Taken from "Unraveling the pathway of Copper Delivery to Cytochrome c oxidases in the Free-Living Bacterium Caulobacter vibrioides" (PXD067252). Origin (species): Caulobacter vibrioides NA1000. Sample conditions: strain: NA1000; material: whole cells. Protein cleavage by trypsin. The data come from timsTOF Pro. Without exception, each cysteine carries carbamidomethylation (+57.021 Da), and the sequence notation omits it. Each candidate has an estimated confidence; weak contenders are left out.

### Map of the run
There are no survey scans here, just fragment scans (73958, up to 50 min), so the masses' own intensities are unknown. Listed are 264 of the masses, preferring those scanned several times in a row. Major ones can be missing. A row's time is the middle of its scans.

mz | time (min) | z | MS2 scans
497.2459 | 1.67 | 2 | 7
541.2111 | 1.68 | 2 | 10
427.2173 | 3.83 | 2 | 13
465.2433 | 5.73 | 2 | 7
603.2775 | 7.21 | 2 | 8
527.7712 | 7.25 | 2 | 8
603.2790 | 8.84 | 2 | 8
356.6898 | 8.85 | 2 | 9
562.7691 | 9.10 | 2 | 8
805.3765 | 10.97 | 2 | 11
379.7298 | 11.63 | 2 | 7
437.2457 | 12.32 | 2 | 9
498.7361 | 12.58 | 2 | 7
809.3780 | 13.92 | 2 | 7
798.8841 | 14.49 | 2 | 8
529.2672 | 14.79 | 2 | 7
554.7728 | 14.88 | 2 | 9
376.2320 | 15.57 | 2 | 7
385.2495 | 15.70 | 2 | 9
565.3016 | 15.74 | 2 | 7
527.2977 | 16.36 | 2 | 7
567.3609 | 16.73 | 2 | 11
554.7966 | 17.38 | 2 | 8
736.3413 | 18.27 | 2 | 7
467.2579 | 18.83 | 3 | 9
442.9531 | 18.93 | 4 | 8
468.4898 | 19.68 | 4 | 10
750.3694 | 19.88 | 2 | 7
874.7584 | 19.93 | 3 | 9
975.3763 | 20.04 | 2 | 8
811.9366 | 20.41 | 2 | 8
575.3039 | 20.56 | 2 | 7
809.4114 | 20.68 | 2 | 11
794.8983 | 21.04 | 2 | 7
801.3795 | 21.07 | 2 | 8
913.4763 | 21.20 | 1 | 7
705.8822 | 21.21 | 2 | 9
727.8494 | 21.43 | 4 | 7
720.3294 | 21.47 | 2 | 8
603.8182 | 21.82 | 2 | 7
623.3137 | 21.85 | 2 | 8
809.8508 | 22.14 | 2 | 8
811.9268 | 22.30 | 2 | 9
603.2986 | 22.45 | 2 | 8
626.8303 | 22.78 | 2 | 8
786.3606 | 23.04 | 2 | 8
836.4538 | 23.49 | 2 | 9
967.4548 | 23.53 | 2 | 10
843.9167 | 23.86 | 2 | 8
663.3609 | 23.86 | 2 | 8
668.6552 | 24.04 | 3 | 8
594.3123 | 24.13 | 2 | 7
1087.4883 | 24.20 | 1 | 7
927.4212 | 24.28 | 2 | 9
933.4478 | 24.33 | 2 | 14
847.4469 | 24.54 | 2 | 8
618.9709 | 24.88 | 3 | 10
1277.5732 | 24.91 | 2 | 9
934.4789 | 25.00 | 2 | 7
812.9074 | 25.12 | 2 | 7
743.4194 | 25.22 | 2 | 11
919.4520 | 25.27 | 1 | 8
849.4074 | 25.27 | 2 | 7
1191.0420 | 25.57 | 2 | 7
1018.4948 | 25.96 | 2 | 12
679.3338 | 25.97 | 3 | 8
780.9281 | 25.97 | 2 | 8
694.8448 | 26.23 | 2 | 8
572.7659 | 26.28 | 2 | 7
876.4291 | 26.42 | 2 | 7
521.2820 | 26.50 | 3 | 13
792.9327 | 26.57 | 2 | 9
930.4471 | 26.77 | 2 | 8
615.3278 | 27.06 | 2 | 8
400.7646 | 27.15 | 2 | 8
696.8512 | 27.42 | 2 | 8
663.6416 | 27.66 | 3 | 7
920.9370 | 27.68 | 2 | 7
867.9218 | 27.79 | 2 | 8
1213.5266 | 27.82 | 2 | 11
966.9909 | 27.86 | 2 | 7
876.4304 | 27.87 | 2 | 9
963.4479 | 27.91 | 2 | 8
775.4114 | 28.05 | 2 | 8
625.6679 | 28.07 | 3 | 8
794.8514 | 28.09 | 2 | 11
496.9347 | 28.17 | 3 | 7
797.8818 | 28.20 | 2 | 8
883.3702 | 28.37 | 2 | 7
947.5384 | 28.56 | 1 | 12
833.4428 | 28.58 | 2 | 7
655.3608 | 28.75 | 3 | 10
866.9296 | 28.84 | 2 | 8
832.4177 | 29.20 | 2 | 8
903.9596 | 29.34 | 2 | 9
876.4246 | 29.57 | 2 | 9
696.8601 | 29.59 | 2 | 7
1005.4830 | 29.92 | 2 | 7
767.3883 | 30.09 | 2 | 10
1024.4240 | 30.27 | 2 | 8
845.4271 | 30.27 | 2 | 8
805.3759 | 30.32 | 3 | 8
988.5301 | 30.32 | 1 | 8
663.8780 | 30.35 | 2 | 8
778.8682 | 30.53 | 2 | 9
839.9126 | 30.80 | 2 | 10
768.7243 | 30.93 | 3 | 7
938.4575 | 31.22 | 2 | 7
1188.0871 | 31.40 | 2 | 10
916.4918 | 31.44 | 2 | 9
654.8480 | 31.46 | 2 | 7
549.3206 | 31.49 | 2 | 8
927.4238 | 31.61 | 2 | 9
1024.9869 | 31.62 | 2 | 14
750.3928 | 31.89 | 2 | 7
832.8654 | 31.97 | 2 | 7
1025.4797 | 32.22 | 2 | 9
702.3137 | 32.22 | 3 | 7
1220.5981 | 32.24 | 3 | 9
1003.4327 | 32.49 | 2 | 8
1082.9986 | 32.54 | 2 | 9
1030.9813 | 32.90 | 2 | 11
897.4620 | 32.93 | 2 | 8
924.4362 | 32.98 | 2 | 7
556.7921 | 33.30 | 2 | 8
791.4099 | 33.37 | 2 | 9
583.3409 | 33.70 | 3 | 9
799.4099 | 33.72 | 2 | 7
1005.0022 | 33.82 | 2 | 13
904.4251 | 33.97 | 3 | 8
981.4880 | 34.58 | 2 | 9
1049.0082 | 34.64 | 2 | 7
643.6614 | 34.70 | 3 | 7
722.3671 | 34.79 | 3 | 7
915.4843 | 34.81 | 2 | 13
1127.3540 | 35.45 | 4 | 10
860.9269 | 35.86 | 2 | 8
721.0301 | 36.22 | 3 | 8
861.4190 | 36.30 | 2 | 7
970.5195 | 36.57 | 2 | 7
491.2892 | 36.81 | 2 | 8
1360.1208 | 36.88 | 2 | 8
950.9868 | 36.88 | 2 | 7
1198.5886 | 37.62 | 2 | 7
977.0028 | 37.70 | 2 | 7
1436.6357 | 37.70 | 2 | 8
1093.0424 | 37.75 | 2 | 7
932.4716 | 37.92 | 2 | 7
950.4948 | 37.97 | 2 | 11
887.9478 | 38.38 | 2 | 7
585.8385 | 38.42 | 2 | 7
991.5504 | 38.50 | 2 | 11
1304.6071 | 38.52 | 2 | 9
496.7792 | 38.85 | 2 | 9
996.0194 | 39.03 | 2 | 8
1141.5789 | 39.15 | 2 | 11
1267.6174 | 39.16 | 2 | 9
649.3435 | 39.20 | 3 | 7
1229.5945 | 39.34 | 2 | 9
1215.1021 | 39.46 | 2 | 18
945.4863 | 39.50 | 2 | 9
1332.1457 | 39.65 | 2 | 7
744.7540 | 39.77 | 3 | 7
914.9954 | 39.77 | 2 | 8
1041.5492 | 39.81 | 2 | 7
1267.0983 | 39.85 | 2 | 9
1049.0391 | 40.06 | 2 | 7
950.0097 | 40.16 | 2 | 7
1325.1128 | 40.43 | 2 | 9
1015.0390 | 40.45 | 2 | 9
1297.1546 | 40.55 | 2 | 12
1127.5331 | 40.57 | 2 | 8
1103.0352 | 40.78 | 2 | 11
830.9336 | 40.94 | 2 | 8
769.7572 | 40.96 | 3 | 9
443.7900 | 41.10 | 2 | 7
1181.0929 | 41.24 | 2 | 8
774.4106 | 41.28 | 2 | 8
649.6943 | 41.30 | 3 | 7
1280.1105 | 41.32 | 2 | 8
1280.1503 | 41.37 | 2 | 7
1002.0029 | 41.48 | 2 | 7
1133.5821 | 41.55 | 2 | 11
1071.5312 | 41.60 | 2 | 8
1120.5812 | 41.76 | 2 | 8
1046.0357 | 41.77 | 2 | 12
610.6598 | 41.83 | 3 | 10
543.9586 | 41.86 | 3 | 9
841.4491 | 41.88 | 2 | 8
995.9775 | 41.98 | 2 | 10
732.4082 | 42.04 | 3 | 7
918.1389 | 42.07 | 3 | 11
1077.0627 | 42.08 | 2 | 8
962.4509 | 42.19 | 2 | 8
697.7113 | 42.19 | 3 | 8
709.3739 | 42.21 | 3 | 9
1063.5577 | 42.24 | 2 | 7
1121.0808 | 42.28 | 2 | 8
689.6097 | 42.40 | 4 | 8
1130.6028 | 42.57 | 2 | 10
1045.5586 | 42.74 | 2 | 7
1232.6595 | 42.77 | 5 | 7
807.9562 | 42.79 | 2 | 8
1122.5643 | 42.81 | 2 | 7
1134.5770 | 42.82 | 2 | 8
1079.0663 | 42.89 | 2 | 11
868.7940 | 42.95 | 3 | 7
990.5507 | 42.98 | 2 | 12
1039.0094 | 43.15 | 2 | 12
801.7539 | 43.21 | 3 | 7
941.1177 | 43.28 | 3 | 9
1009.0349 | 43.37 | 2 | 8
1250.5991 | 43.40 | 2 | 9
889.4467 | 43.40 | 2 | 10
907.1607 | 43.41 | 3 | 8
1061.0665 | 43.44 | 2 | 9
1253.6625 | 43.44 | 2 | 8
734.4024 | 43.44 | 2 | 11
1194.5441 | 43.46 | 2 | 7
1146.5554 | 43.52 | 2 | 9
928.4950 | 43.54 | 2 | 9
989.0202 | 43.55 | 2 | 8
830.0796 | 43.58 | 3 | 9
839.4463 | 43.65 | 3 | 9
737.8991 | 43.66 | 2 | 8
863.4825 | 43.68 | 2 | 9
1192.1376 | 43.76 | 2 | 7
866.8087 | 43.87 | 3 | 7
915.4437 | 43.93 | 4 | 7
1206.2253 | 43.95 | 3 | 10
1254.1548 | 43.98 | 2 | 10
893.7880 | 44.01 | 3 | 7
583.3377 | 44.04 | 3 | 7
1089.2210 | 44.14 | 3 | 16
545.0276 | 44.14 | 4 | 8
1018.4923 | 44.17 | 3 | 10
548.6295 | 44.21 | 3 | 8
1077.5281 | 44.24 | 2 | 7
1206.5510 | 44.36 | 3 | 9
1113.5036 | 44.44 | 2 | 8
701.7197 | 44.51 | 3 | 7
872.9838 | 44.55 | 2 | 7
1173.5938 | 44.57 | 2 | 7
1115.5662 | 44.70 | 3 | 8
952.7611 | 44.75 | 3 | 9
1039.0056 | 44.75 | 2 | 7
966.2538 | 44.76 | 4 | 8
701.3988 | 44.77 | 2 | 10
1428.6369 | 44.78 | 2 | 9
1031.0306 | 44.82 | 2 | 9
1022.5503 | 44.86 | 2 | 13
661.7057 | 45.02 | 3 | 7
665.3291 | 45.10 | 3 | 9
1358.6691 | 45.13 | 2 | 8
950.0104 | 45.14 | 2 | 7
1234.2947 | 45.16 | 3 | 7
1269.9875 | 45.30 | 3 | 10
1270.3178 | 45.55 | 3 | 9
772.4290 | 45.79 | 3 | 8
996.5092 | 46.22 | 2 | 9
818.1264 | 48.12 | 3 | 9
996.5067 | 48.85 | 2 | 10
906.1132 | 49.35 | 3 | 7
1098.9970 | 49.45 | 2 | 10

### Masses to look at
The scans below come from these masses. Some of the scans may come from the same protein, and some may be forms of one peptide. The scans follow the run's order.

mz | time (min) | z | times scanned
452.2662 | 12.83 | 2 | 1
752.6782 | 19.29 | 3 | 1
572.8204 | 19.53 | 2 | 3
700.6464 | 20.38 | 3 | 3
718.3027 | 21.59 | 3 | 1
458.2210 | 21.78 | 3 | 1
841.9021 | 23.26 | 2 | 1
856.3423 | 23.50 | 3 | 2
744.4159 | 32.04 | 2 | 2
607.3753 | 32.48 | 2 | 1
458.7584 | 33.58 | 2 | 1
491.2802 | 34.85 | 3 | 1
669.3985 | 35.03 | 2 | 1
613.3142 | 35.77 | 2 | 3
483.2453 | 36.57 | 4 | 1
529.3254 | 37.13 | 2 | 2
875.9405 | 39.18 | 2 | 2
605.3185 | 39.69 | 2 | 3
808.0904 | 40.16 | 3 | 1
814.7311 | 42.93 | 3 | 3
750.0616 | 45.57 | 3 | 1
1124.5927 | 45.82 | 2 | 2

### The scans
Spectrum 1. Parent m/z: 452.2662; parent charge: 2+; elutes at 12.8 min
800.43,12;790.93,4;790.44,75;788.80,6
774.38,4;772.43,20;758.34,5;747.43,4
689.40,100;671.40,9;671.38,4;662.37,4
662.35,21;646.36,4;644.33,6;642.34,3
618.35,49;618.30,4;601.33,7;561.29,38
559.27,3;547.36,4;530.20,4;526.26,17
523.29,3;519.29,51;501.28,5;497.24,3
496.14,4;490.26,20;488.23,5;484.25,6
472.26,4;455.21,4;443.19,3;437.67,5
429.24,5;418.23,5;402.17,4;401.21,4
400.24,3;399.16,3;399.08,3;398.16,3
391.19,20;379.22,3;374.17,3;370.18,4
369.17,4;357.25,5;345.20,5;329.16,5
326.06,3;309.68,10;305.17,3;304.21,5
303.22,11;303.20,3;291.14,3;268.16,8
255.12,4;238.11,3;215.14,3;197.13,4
Labelled peaks:
ion	m/z
y2	303.22
y4	519.29
y5	618.35
y5++	309.68
y6	689.40
y6++	345.20
y7	790.44
b2	215.14
y3-H2O	400.24
y3-NH3	401.21
y4-H2O	501.28
y5-NH3	601.33
y6-H2O	671.38
y7-H2O	772.43
b2-H2O	197.13
b3-H2O	268.16
Rank 1: ITAVTDRK, probability 99%

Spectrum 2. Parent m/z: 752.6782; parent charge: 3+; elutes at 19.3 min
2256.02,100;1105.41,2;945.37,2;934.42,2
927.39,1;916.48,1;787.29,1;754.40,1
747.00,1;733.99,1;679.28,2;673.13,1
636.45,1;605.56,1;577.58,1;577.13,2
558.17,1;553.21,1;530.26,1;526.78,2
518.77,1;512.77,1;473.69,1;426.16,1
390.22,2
Labelled peaks:
ion	m/z
y6	679.28
y8	945.37
y9	1105.41
y9++	553.21
b10++	526.78
y8-H2O	927.39
precursor-NH3+++	747.00
precursor	2256.02
Rank 1: RTGVLEGTTHVCEHCEGTGR, probability 60%

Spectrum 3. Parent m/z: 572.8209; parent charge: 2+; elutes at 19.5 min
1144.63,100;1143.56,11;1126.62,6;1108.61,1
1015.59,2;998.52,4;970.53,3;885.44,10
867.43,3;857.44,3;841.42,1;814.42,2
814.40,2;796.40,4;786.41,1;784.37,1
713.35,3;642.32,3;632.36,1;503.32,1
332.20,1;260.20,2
Labelled peaks:
ion	m/z
y2	260.20
y5	503.32
y6	632.36
y9	1015.59
b5	642.32
b6	713.35
b7	814.40
b8	885.44
b9	998.52
b7-H2O	796.40
b8-H2O	867.43
a7	786.41
a8	857.44
a9	970.53
precursor	1144.63
Rank 1: ERNIEATALK, probability 99%

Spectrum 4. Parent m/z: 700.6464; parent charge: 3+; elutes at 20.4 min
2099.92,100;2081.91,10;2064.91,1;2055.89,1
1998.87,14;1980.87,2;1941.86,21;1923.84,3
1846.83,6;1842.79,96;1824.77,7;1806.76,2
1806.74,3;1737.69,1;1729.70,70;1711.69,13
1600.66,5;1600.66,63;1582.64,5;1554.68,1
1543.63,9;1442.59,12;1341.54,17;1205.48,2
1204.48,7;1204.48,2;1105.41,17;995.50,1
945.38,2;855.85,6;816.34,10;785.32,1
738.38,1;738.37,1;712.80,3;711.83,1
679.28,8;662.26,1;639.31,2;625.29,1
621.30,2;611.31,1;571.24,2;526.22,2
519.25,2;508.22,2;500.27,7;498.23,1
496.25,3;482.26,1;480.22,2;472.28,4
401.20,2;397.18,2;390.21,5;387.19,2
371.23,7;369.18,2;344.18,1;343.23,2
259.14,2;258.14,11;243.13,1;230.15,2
Labelled peaks:
ion	m/z
y4	390.21
y5	519.25
y6	679.28
y7	816.34
y8	945.38
y9	1105.41
y10	1204.48
y11	1341.54
y12	1442.59
y13	1543.63
y14	1600.66
y15	1729.70
y16	1842.79
y17	1941.86
y18	1998.87
b3	258.14
b4	371.23
b5	500.27
b10	995.50
y6-NH3	662.26
y12-H2O++	712.80
y14-H2O	1582.64
y15-H2O	1711.69
y16-H2O	1824.77
y17-H2O	1923.84
y18-H2O	1980.87
b5-H2O	482.26
a3	230.15
a4	343.23
a5	472.28
precursor	2099.92
GTTH internal	397.18
LEGT internal	401.20
y10 isotope	1205.48
Rank 1: TGVLEGTTHVCEHCEGTGR, probability 99%

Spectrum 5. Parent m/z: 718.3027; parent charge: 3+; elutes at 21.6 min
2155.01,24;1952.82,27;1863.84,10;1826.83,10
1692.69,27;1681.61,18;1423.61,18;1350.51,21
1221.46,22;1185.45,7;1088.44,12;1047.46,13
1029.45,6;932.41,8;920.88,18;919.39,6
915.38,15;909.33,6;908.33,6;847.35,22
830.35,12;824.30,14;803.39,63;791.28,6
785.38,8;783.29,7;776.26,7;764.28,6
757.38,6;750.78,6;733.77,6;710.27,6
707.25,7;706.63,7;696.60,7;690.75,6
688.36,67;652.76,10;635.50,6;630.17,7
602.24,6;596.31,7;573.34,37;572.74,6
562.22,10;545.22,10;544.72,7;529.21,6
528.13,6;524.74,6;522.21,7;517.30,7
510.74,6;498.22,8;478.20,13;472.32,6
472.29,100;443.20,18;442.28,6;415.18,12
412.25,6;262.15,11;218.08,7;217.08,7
Labelled peaks:
ion	m/z
y2	262.15
y4	472.29
y5	573.34
y6	688.36
y7	803.39
y9	1047.46
y15	1692.69
y17	1952.82
b7	847.35
b11	1221.46
b12	1350.51
b15	1681.61
y7-H2O	785.38
y9-H2O	1029.45
y10-H2O++	572.74
b4-H2O	443.20
b7-H2O++	415.18
b10-H2O	1088.44
b10-H2O++	544.72
b11-H2O++	602.24
DT internal	217.08
Rank 1: EALM(ox)RDDSGDDEDDTPISR, probability 99%

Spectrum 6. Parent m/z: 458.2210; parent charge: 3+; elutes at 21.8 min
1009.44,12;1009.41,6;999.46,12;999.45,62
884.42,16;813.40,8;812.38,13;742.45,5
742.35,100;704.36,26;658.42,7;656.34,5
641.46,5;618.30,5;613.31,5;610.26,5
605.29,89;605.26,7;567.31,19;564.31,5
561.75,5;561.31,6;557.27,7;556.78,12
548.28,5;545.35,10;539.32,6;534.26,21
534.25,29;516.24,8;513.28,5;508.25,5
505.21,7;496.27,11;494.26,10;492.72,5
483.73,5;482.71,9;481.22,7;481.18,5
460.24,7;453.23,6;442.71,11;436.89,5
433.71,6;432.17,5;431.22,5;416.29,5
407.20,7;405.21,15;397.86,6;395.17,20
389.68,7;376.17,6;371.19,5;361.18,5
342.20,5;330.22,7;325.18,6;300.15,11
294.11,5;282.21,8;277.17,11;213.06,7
Labelled peaks:
ion	m/z
y3	405.21
y4	534.25
y5	605.29
y6	742.35
y7++	407.20
y8	884.42
y8++	442.71
y9	999.45
y10++	556.78
y11++	613.31
y4-H2O	516.24
y8-H2O++	433.71
b5-CH4SO	496.27
b6-CH4SO	567.31
precursor-CH4SO+++	436.89
IDA internal	300.15
IDAA internal	371.19
DAAH internal	395.17
Rank 1: M(ox)LIDAAHAEETR, probability 99%

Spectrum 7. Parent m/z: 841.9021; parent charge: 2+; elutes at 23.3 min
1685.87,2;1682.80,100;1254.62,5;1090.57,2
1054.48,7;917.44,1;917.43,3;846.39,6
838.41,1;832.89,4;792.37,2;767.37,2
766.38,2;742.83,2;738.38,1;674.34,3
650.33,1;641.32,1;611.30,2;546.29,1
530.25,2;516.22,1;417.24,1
Labelled peaks:
ion	m/z
y3	417.24
y4	546.29
y5	674.34
y7	846.39
y8	917.43
y9	1054.48
y11	1254.62
y13++	742.83
y14++	792.37
b5	516.22
b7	766.38
b6-H2O	611.30
precursor-H2O++	832.89
precursor	1682.80
Rank 1: VVDDSLHAGDQEIER, probability 99%

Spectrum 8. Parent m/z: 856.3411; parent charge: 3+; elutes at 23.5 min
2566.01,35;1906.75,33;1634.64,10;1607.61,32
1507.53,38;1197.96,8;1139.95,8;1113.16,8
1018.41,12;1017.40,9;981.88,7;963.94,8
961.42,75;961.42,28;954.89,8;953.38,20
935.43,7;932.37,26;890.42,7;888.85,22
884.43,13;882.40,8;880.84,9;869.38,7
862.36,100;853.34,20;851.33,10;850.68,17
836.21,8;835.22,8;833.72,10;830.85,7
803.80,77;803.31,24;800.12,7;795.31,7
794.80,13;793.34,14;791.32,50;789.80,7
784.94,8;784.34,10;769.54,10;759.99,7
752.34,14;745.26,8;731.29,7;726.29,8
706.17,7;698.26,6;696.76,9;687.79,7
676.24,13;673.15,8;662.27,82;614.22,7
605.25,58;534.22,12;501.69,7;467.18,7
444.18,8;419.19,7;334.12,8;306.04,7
Labelled peaks:
ion	m/z
y3	419.19
y4	534.22
y5	605.25
y6	662.27
y7	791.32
y8	862.36
y9	961.42
b7	803.31
b8	932.37
b12++	696.76
b13	1507.53
b14++	803.80
b15++	853.34
b16++	888.85
b17++	953.38
b18++	981.88
b19++	1017.40
b9-NH3++	501.69
b13-H2O++	745.26
b14-H2O++	794.80
Rank 1: DERDGETESEDEDVVAEGADEDR, probability 99%

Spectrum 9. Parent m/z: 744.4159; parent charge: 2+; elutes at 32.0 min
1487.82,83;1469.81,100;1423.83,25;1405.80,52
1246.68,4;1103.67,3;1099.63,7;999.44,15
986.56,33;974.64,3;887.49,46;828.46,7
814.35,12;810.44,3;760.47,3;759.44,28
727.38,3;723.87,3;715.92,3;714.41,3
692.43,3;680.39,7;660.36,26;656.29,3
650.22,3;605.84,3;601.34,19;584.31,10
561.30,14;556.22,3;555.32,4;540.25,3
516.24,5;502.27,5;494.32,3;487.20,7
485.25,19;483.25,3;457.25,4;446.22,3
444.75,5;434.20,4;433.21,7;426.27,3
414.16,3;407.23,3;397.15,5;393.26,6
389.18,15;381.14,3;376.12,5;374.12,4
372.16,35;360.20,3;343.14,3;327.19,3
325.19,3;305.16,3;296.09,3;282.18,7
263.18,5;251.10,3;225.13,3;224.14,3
Labelled peaks:
ion	m/z
y3	433.21
y4	561.30
y5	660.36
y6	759.44
y7	887.49
y8	986.56
y9	1099.63
y10	1246.68
y11++	680.39
b3	389.18
b4	502.27
b5	601.34
b7	828.46
b2-H2O	224.14
b3-CH4SO	325.19
b3-NH3	372.16
b4-NH3	485.25
b5-NH3	584.31
precursor	1487.82
VQVV internal	426.27
Rank 1: QIM(ox)LVQVVKEER, probability 99%

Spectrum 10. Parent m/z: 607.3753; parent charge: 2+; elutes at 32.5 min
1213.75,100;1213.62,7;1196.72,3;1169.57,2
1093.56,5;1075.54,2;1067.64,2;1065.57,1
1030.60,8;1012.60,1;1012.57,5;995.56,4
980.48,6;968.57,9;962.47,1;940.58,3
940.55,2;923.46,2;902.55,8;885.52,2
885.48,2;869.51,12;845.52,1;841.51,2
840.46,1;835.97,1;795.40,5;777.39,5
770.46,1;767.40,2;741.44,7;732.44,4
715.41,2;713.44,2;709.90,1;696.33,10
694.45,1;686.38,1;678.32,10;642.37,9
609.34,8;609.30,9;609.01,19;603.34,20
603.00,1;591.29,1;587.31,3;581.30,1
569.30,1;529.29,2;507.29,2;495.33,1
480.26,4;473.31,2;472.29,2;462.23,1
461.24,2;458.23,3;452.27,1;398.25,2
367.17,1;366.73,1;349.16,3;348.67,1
Labelled peaks:
ion	m/z
y4	473.31
b3	398.25
b4	529.29
b5	642.37
b6	741.44
b7	869.51
b8	968.57
b9	1067.64
a7	841.51
a8	940.58
precursor	1213.75
Rank 1: RQIMLVQVVK, probability 90%

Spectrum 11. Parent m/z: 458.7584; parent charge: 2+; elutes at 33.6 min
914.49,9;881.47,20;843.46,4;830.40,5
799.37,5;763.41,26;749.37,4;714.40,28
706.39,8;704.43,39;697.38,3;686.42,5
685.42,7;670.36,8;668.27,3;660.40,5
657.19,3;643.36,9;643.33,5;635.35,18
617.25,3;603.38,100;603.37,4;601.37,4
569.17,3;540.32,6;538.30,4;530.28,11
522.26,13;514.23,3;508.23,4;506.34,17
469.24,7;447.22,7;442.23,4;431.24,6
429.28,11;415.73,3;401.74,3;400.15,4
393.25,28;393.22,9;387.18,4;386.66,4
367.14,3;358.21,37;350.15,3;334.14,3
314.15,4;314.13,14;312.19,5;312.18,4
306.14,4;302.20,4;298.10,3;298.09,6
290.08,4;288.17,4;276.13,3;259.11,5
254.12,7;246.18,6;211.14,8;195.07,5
Labelled peaks:
ion	m/z
y2	246.18
y3	393.25
y4	506.34
y5	603.38
y5++	302.20
y6	704.43
b3	314.13
y6-H2O	686.42
b2-H2O	195.07
TPL internal	312.19
PLF internal	358.21
Rank 1: DPTPLFVK, probability 99%

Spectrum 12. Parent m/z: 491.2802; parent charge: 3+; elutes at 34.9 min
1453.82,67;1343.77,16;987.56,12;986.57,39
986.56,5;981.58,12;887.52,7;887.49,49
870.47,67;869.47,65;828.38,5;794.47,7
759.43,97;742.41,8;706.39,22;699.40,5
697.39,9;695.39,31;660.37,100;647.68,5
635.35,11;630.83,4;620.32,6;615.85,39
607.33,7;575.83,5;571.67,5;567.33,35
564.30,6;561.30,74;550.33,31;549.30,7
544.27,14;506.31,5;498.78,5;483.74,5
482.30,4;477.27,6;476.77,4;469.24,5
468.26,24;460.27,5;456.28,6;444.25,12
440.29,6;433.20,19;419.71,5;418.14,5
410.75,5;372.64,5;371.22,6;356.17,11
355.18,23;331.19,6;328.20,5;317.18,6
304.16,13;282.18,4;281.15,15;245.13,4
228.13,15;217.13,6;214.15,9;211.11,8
Relative to scan 9, this peptide measures about 16.00 Da lighter. Recurring here: scan 9's y3, y4, y5, y6, y7 and y8.
Labelled peaks:
ion	m/z
y2	304.16
y3	433.20
y4	561.30
y4++	281.15
y5	660.37
y6	759.43
y7	887.49
y7++	444.25
y8	986.56
y9++	550.33
y10++	615.85
y11	1343.77
y4-NH3	544.27
y6-NH3	742.41
y6-H2O++	371.22
y7-NH3	870.47
y10-NH3++	607.33
b3-H2O	355.18
b4-H2O	468.26
b4-NH3	469.24
b5-H2O	567.33
b6-H2O	695.39
b10-H2O++	575.83
a2	214.15
VQ internal	228.13
IM internal	245.13
VVKE internal	456.28
Rank 1: QIMLVQVVKEER, probability 99%

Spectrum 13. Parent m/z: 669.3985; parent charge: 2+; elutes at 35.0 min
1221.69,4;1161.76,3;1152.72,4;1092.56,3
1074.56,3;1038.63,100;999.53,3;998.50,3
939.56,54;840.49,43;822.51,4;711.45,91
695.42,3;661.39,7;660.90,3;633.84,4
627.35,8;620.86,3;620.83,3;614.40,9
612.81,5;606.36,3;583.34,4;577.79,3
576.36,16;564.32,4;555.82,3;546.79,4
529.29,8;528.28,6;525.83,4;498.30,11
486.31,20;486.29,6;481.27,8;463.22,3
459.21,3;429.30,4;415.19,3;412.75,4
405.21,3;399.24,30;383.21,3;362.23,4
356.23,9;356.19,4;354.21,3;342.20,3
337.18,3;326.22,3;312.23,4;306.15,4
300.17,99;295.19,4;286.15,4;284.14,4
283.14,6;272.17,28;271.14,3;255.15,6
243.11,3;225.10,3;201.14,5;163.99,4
Labelled peaks:
ion	m/z
y5	614.40
y6	711.45
y6++	356.23
y7	840.49
y8	939.56
y9	1038.63
y10++	576.36
b2	300.17
b3	399.24
b4	498.30
b5	627.35
a2	272.17
Rank 1: WLVVEPKPTLR, probability 99%

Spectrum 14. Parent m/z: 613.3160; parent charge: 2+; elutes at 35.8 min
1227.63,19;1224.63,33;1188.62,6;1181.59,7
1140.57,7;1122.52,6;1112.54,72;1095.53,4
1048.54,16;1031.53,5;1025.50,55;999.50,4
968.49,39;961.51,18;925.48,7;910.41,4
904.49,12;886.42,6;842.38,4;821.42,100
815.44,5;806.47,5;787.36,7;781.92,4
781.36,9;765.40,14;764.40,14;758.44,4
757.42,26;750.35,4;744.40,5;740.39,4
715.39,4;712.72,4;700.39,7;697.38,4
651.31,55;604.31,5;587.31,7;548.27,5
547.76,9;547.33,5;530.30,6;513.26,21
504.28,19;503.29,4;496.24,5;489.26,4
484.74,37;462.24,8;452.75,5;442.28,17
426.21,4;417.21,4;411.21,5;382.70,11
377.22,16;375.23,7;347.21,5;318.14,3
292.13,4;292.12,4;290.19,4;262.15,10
Labelled peaks:
ion	m/z
y2	262.15
y3	375.23
y4	504.28
y5	651.31
y6	764.40
y6++	382.70
y7	821.42
y7++	411.21
y8	968.49
y8++	484.74
y9	1025.50
y9++	513.26
y10	1112.54
b5	462.24
y7-CH4SO	757.42
y8-CH4SO	904.49
y8-CH4SO++	452.75
y9-CH4SO	961.51
y10-CH4SO	1048.54
precursor-H2O++	604.31
Rank 1: ISGFGLM(ox)EISR, probability 99%

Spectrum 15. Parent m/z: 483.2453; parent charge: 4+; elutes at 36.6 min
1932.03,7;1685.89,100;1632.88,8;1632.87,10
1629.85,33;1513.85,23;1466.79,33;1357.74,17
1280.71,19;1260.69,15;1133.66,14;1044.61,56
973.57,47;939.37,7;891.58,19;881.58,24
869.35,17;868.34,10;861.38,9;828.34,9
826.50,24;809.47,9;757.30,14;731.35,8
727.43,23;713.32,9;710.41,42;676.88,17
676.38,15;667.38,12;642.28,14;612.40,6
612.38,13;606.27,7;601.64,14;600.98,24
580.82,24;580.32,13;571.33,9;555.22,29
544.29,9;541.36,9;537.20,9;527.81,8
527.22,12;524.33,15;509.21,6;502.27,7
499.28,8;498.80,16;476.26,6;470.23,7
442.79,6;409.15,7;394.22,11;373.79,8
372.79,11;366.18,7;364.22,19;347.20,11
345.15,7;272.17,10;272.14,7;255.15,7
Labelled peaks:
ion	m/z
y2	272.17
y4	541.36
y5	727.43
y5++	364.22
y6	826.50
y7	973.57
y8	1044.61
y9++	580.32
y10	1260.69
y11	1357.74
y12	1513.85
y14	1685.89
y15+++	600.98
y2-NH3	255.15
y4-NH3	524.33
y5-NH3	710.41
y6-NH3	809.47
b5-H2O	555.22
b8-H2O	868.34
b9-H2O	939.37
DRPT internal	470.23
Rank 1: EDGDRPTDAFVWIRPR, probability 99%

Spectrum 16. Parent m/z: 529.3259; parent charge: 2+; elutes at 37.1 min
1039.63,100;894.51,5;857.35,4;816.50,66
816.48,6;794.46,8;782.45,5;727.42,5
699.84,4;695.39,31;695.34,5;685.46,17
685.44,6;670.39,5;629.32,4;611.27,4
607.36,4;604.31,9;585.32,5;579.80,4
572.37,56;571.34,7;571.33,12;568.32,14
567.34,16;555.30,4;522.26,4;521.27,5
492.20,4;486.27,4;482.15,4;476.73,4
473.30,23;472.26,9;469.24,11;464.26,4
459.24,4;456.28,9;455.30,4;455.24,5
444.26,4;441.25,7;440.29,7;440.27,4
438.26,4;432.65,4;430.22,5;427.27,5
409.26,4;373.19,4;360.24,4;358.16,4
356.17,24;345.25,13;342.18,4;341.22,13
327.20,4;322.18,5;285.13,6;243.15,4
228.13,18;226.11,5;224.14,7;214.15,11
Relative to scan 10, this peptide measures about 156.10 Da lighter. The peaks in common include scan 10's y4. Shifted by that mass: that scan's b4 to 373.19 (b3 here), b5 to 486.27 (b4 here).
Labelled peaks:
ion	m/z
y3	345.25
y4	473.30
y5	572.37
y6	685.46
y7	816.50
b3	373.19
b4	486.27
y4-H2O	455.30
y4-NH3	456.28
b3-NH3	356.17
b4-NH3	469.24
b5-NH3	568.32
b6-H2O	695.39
b7-H2O	794.46
b8-NH3	894.51
a2	214.15
VQ internal	228.13
VQV internal	327.20
LVQ internal	341.22
LVQV internal	440.29
MLVQ internal	472.26
Rank 1: QIMLVQVVK, probability 99%

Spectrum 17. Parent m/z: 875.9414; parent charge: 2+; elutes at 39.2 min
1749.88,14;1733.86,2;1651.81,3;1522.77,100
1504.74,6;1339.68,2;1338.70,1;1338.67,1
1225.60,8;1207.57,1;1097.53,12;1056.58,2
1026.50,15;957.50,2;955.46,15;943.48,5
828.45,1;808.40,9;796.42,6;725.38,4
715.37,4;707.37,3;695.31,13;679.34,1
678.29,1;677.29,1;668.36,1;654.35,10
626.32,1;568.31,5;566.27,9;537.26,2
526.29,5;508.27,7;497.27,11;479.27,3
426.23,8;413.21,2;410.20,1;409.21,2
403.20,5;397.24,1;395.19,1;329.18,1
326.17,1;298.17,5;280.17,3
Labelled peaks:
ion	m/z
y4	403.20
y5	566.27
y6	695.31
y7	808.40
y8	955.46
y9	1026.50
y10	1097.53
y11	1225.60
y12	1338.67
y14	1522.77
y15	1651.81
b3	326.17
b4	413.21
b5	526.29
b6	654.35
b7	725.38
b8	796.42
b9	943.48
b10	1056.58
y6-H2O	677.29
y6-NH3	678.29
y11-H2O	1207.57
y14-H2O	1504.74
b4-H2O	395.19
b5-H2O	508.27
b7-H2O	707.37
a3	298.17
SLQ internal	329.18
PSLQ internal	426.23
PSLQA internal	497.27
PSLQAA internal	568.31
Rank 1: VEPSLQAAFIEYGGNR, probability 99%

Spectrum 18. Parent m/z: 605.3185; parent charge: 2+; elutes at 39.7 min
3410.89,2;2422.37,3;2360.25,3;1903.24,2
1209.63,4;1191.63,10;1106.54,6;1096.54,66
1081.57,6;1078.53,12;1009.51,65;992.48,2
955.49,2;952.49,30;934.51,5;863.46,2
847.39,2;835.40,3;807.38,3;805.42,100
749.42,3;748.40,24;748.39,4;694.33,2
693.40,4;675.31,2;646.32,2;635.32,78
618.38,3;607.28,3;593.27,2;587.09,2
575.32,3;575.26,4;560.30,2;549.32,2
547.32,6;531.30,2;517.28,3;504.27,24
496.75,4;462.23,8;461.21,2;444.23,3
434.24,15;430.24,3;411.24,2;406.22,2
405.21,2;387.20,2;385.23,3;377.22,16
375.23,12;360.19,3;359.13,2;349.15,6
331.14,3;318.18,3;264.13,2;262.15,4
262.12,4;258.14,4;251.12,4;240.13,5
Compared with scan 14, the neutral mass is about 16.00 Da lighter. Shared peaks include scan 14's b5, y2, y3 and y4. Shifted by that mass: scan 14's y5 to 635.32, y6 to 748.40, y7 to 805.42, y8 to 952.49, y9 to 1009.51.
Labelled peaks:
ion	m/z
y2	262.15
y3	375.23
y4	504.27
y5	635.32
y6	748.40
y7	805.42
y8	952.49
y9	1009.51
y10	1096.54
b3	258.14
b4	405.21
b5	462.23
b6	575.32
b8	835.40
y9-NH3	992.48
y9-NH3++	496.75
y10-H2O	1078.53
b3-H2O	240.13
b4-H2O	387.20
b5-H2O	444.23
a4	377.22
a6	547.32
precursor	1209.63
GFG internal	262.12
FGL internal	318.18
SGFG internal	349.15
Rank 1: ISGFGLMEISR, probability 99%

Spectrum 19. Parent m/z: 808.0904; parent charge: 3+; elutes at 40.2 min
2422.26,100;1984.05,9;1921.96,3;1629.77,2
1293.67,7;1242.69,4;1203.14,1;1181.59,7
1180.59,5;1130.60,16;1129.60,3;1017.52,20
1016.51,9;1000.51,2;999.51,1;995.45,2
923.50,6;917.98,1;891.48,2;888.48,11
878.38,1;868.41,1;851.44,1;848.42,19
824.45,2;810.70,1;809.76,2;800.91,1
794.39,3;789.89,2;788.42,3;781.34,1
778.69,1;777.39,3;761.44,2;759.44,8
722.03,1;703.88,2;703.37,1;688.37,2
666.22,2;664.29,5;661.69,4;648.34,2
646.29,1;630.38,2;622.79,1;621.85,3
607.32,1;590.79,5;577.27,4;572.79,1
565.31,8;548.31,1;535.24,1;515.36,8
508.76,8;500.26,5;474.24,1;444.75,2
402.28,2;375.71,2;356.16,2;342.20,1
Labelled peaks:
ion	m/z
y3	402.28
y4	515.36
y5	630.38
y6	759.44
y7	888.48
y7++	444.75
y8	1017.52
y9	1180.59
y9++	590.79
y10	1293.67
y11++	703.88
y16++	923.50
b5	577.27
b6	664.29
b7	777.39
b8	848.42
b10	1016.51
b10++	508.76
b11	1129.60
b11++	565.31
b12	1242.69
b12++	621.85
b13++	703.37
y8-H2O	999.51
y8-NH3	1000.51
y8-H2O++	500.26
b6-H2O	646.29
precursor	2422.26
IYEE internal	535.24
y9 isotope	1181.59
Rank 1: (pyro)-ENTLHSIAPALIYEEEDLVKR, probability 65%

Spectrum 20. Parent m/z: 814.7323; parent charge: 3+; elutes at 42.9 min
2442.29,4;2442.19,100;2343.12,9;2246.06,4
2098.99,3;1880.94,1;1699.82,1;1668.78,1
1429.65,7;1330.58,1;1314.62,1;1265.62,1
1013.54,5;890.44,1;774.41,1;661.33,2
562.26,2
Labelled peaks:
ion	m/z
y6	562.26
y7	661.33
y8	774.41
y11	1013.54
y13	1265.62
y16	1699.82
y20	2098.99
y21	2246.06
y22	2343.12
b8	890.44
b11	1314.62
b12	1429.65
b15	1668.78
b17	1880.94
precursor	2442.19
Rank 1: VPFGENVFTWHDPAALVGGGESR, probability 99%

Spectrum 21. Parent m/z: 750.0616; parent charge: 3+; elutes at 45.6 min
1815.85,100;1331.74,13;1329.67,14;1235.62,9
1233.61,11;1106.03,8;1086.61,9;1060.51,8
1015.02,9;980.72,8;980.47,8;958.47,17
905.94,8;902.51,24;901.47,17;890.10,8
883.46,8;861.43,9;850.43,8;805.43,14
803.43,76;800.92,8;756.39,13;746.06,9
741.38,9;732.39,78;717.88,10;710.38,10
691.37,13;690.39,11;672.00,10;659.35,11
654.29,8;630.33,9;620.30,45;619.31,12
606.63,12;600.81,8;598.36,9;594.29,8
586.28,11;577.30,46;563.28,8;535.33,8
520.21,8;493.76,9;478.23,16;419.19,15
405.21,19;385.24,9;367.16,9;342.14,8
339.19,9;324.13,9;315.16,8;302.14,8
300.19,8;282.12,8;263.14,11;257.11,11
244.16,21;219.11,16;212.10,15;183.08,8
Labelled peaks:
ion	m/z
y4	405.21
y6	619.31
y7	732.39
y8	803.43
y11	1086.61
b5	478.23
b6	577.30
b7	690.39
b12	1233.61
b13-NH3	1329.67
TEA internal	302.14
Rank 1: SGGYLVINQTEALVAIDVNSGK, probability 90%

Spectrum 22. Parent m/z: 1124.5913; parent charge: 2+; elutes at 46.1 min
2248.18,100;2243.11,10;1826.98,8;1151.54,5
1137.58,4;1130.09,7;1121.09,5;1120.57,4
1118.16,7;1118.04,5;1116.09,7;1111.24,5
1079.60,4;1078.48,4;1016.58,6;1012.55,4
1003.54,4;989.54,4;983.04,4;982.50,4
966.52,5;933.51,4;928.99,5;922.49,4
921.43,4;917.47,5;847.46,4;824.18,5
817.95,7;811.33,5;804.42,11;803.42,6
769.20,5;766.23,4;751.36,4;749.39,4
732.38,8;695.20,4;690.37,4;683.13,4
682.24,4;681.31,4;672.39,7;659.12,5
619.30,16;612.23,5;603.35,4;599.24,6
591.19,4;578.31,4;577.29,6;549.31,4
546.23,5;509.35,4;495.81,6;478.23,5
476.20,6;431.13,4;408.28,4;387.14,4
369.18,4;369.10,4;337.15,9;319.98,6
Same neutral mass as scan 21, in a different charge state. Recurring here: that scan's b5, b6, y6, y7 and y8.
Labelled peaks:
ion	m/z
y6	619.30
y7	732.38
y8	803.42
b5	478.23
b6	577.29
b8	804.42
y18-H2O++	933.51
b18-NH3	1826.98
precursor-NH3++	1116.09
precursor	2248.18
Rank 1: SGGYLVINQTEALVAIDVNSGK, probability 90%

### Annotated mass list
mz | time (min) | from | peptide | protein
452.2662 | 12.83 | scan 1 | ITAVTDRK | rne
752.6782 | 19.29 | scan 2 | RTGVLEGTTHVCEHCEGTGR (uncertain) | rne, if the peptide is right
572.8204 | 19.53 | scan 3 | ERNIEATALK | rne
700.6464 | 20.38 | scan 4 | TGVLEGTTHVCEHCEGTGR | rne
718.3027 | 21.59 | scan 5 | EALM(ox)RDDSGDDEDDTPISR | rne
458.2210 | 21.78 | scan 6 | M(ox)LIDAAHAEETR | rne
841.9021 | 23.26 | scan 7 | VVDDSLHAGDQEIER | rne
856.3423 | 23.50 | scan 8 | DERDGETESEDEDVVAEGADEDR | rne
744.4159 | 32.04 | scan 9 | QIM(ox)LVQVVKEER | rne
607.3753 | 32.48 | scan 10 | RQIMLVQVVK | rne
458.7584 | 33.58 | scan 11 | DPTPLFVK | rne
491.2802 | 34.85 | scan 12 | QIMLVQVVKEER | rne
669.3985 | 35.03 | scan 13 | WLVVEPKPTLR | histidine kinase (A0A0H3C621)
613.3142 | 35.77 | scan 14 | ISGFGLM(ox)EISR | rne
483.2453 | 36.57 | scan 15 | EDGDRPTDAFVWIRPR | rne
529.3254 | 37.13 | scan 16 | QIMLVQVVK | rne
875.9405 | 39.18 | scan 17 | VEPSLQAAFIEYGGNR | rne
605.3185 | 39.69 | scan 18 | ISGFGLMEISR | rne
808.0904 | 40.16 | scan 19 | (pyro)-ENTLHSIAPALIYEEEDLVKR (uncertain) | rne, if the peptide is right
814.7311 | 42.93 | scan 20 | VPFGENVFTWHDPAALVGGGESR | rne
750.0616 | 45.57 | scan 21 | SGGYLVINQTEALVAIDVNSGK | rne
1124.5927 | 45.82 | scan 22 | SGGYLVINQTEALVAIDVNSGK | rne

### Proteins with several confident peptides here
- Scans 1, 3, 4, 5, 6, 7, 8, 9, 10, 11, 12, 14, 15, 16, 17, 18, 20, 21 and 22: 16 peptides of Ribonuclease E (rne, A0A0H3CAR6). These scans cover residues 5-16, 50-65, 87-105, 154-166, 200-207, 318-325, 344-365, 369-378, 436-446, 451-469, 529-543, 627-649 and 676-714 of its 898 residues. Scans 2 and 19 may belong here too.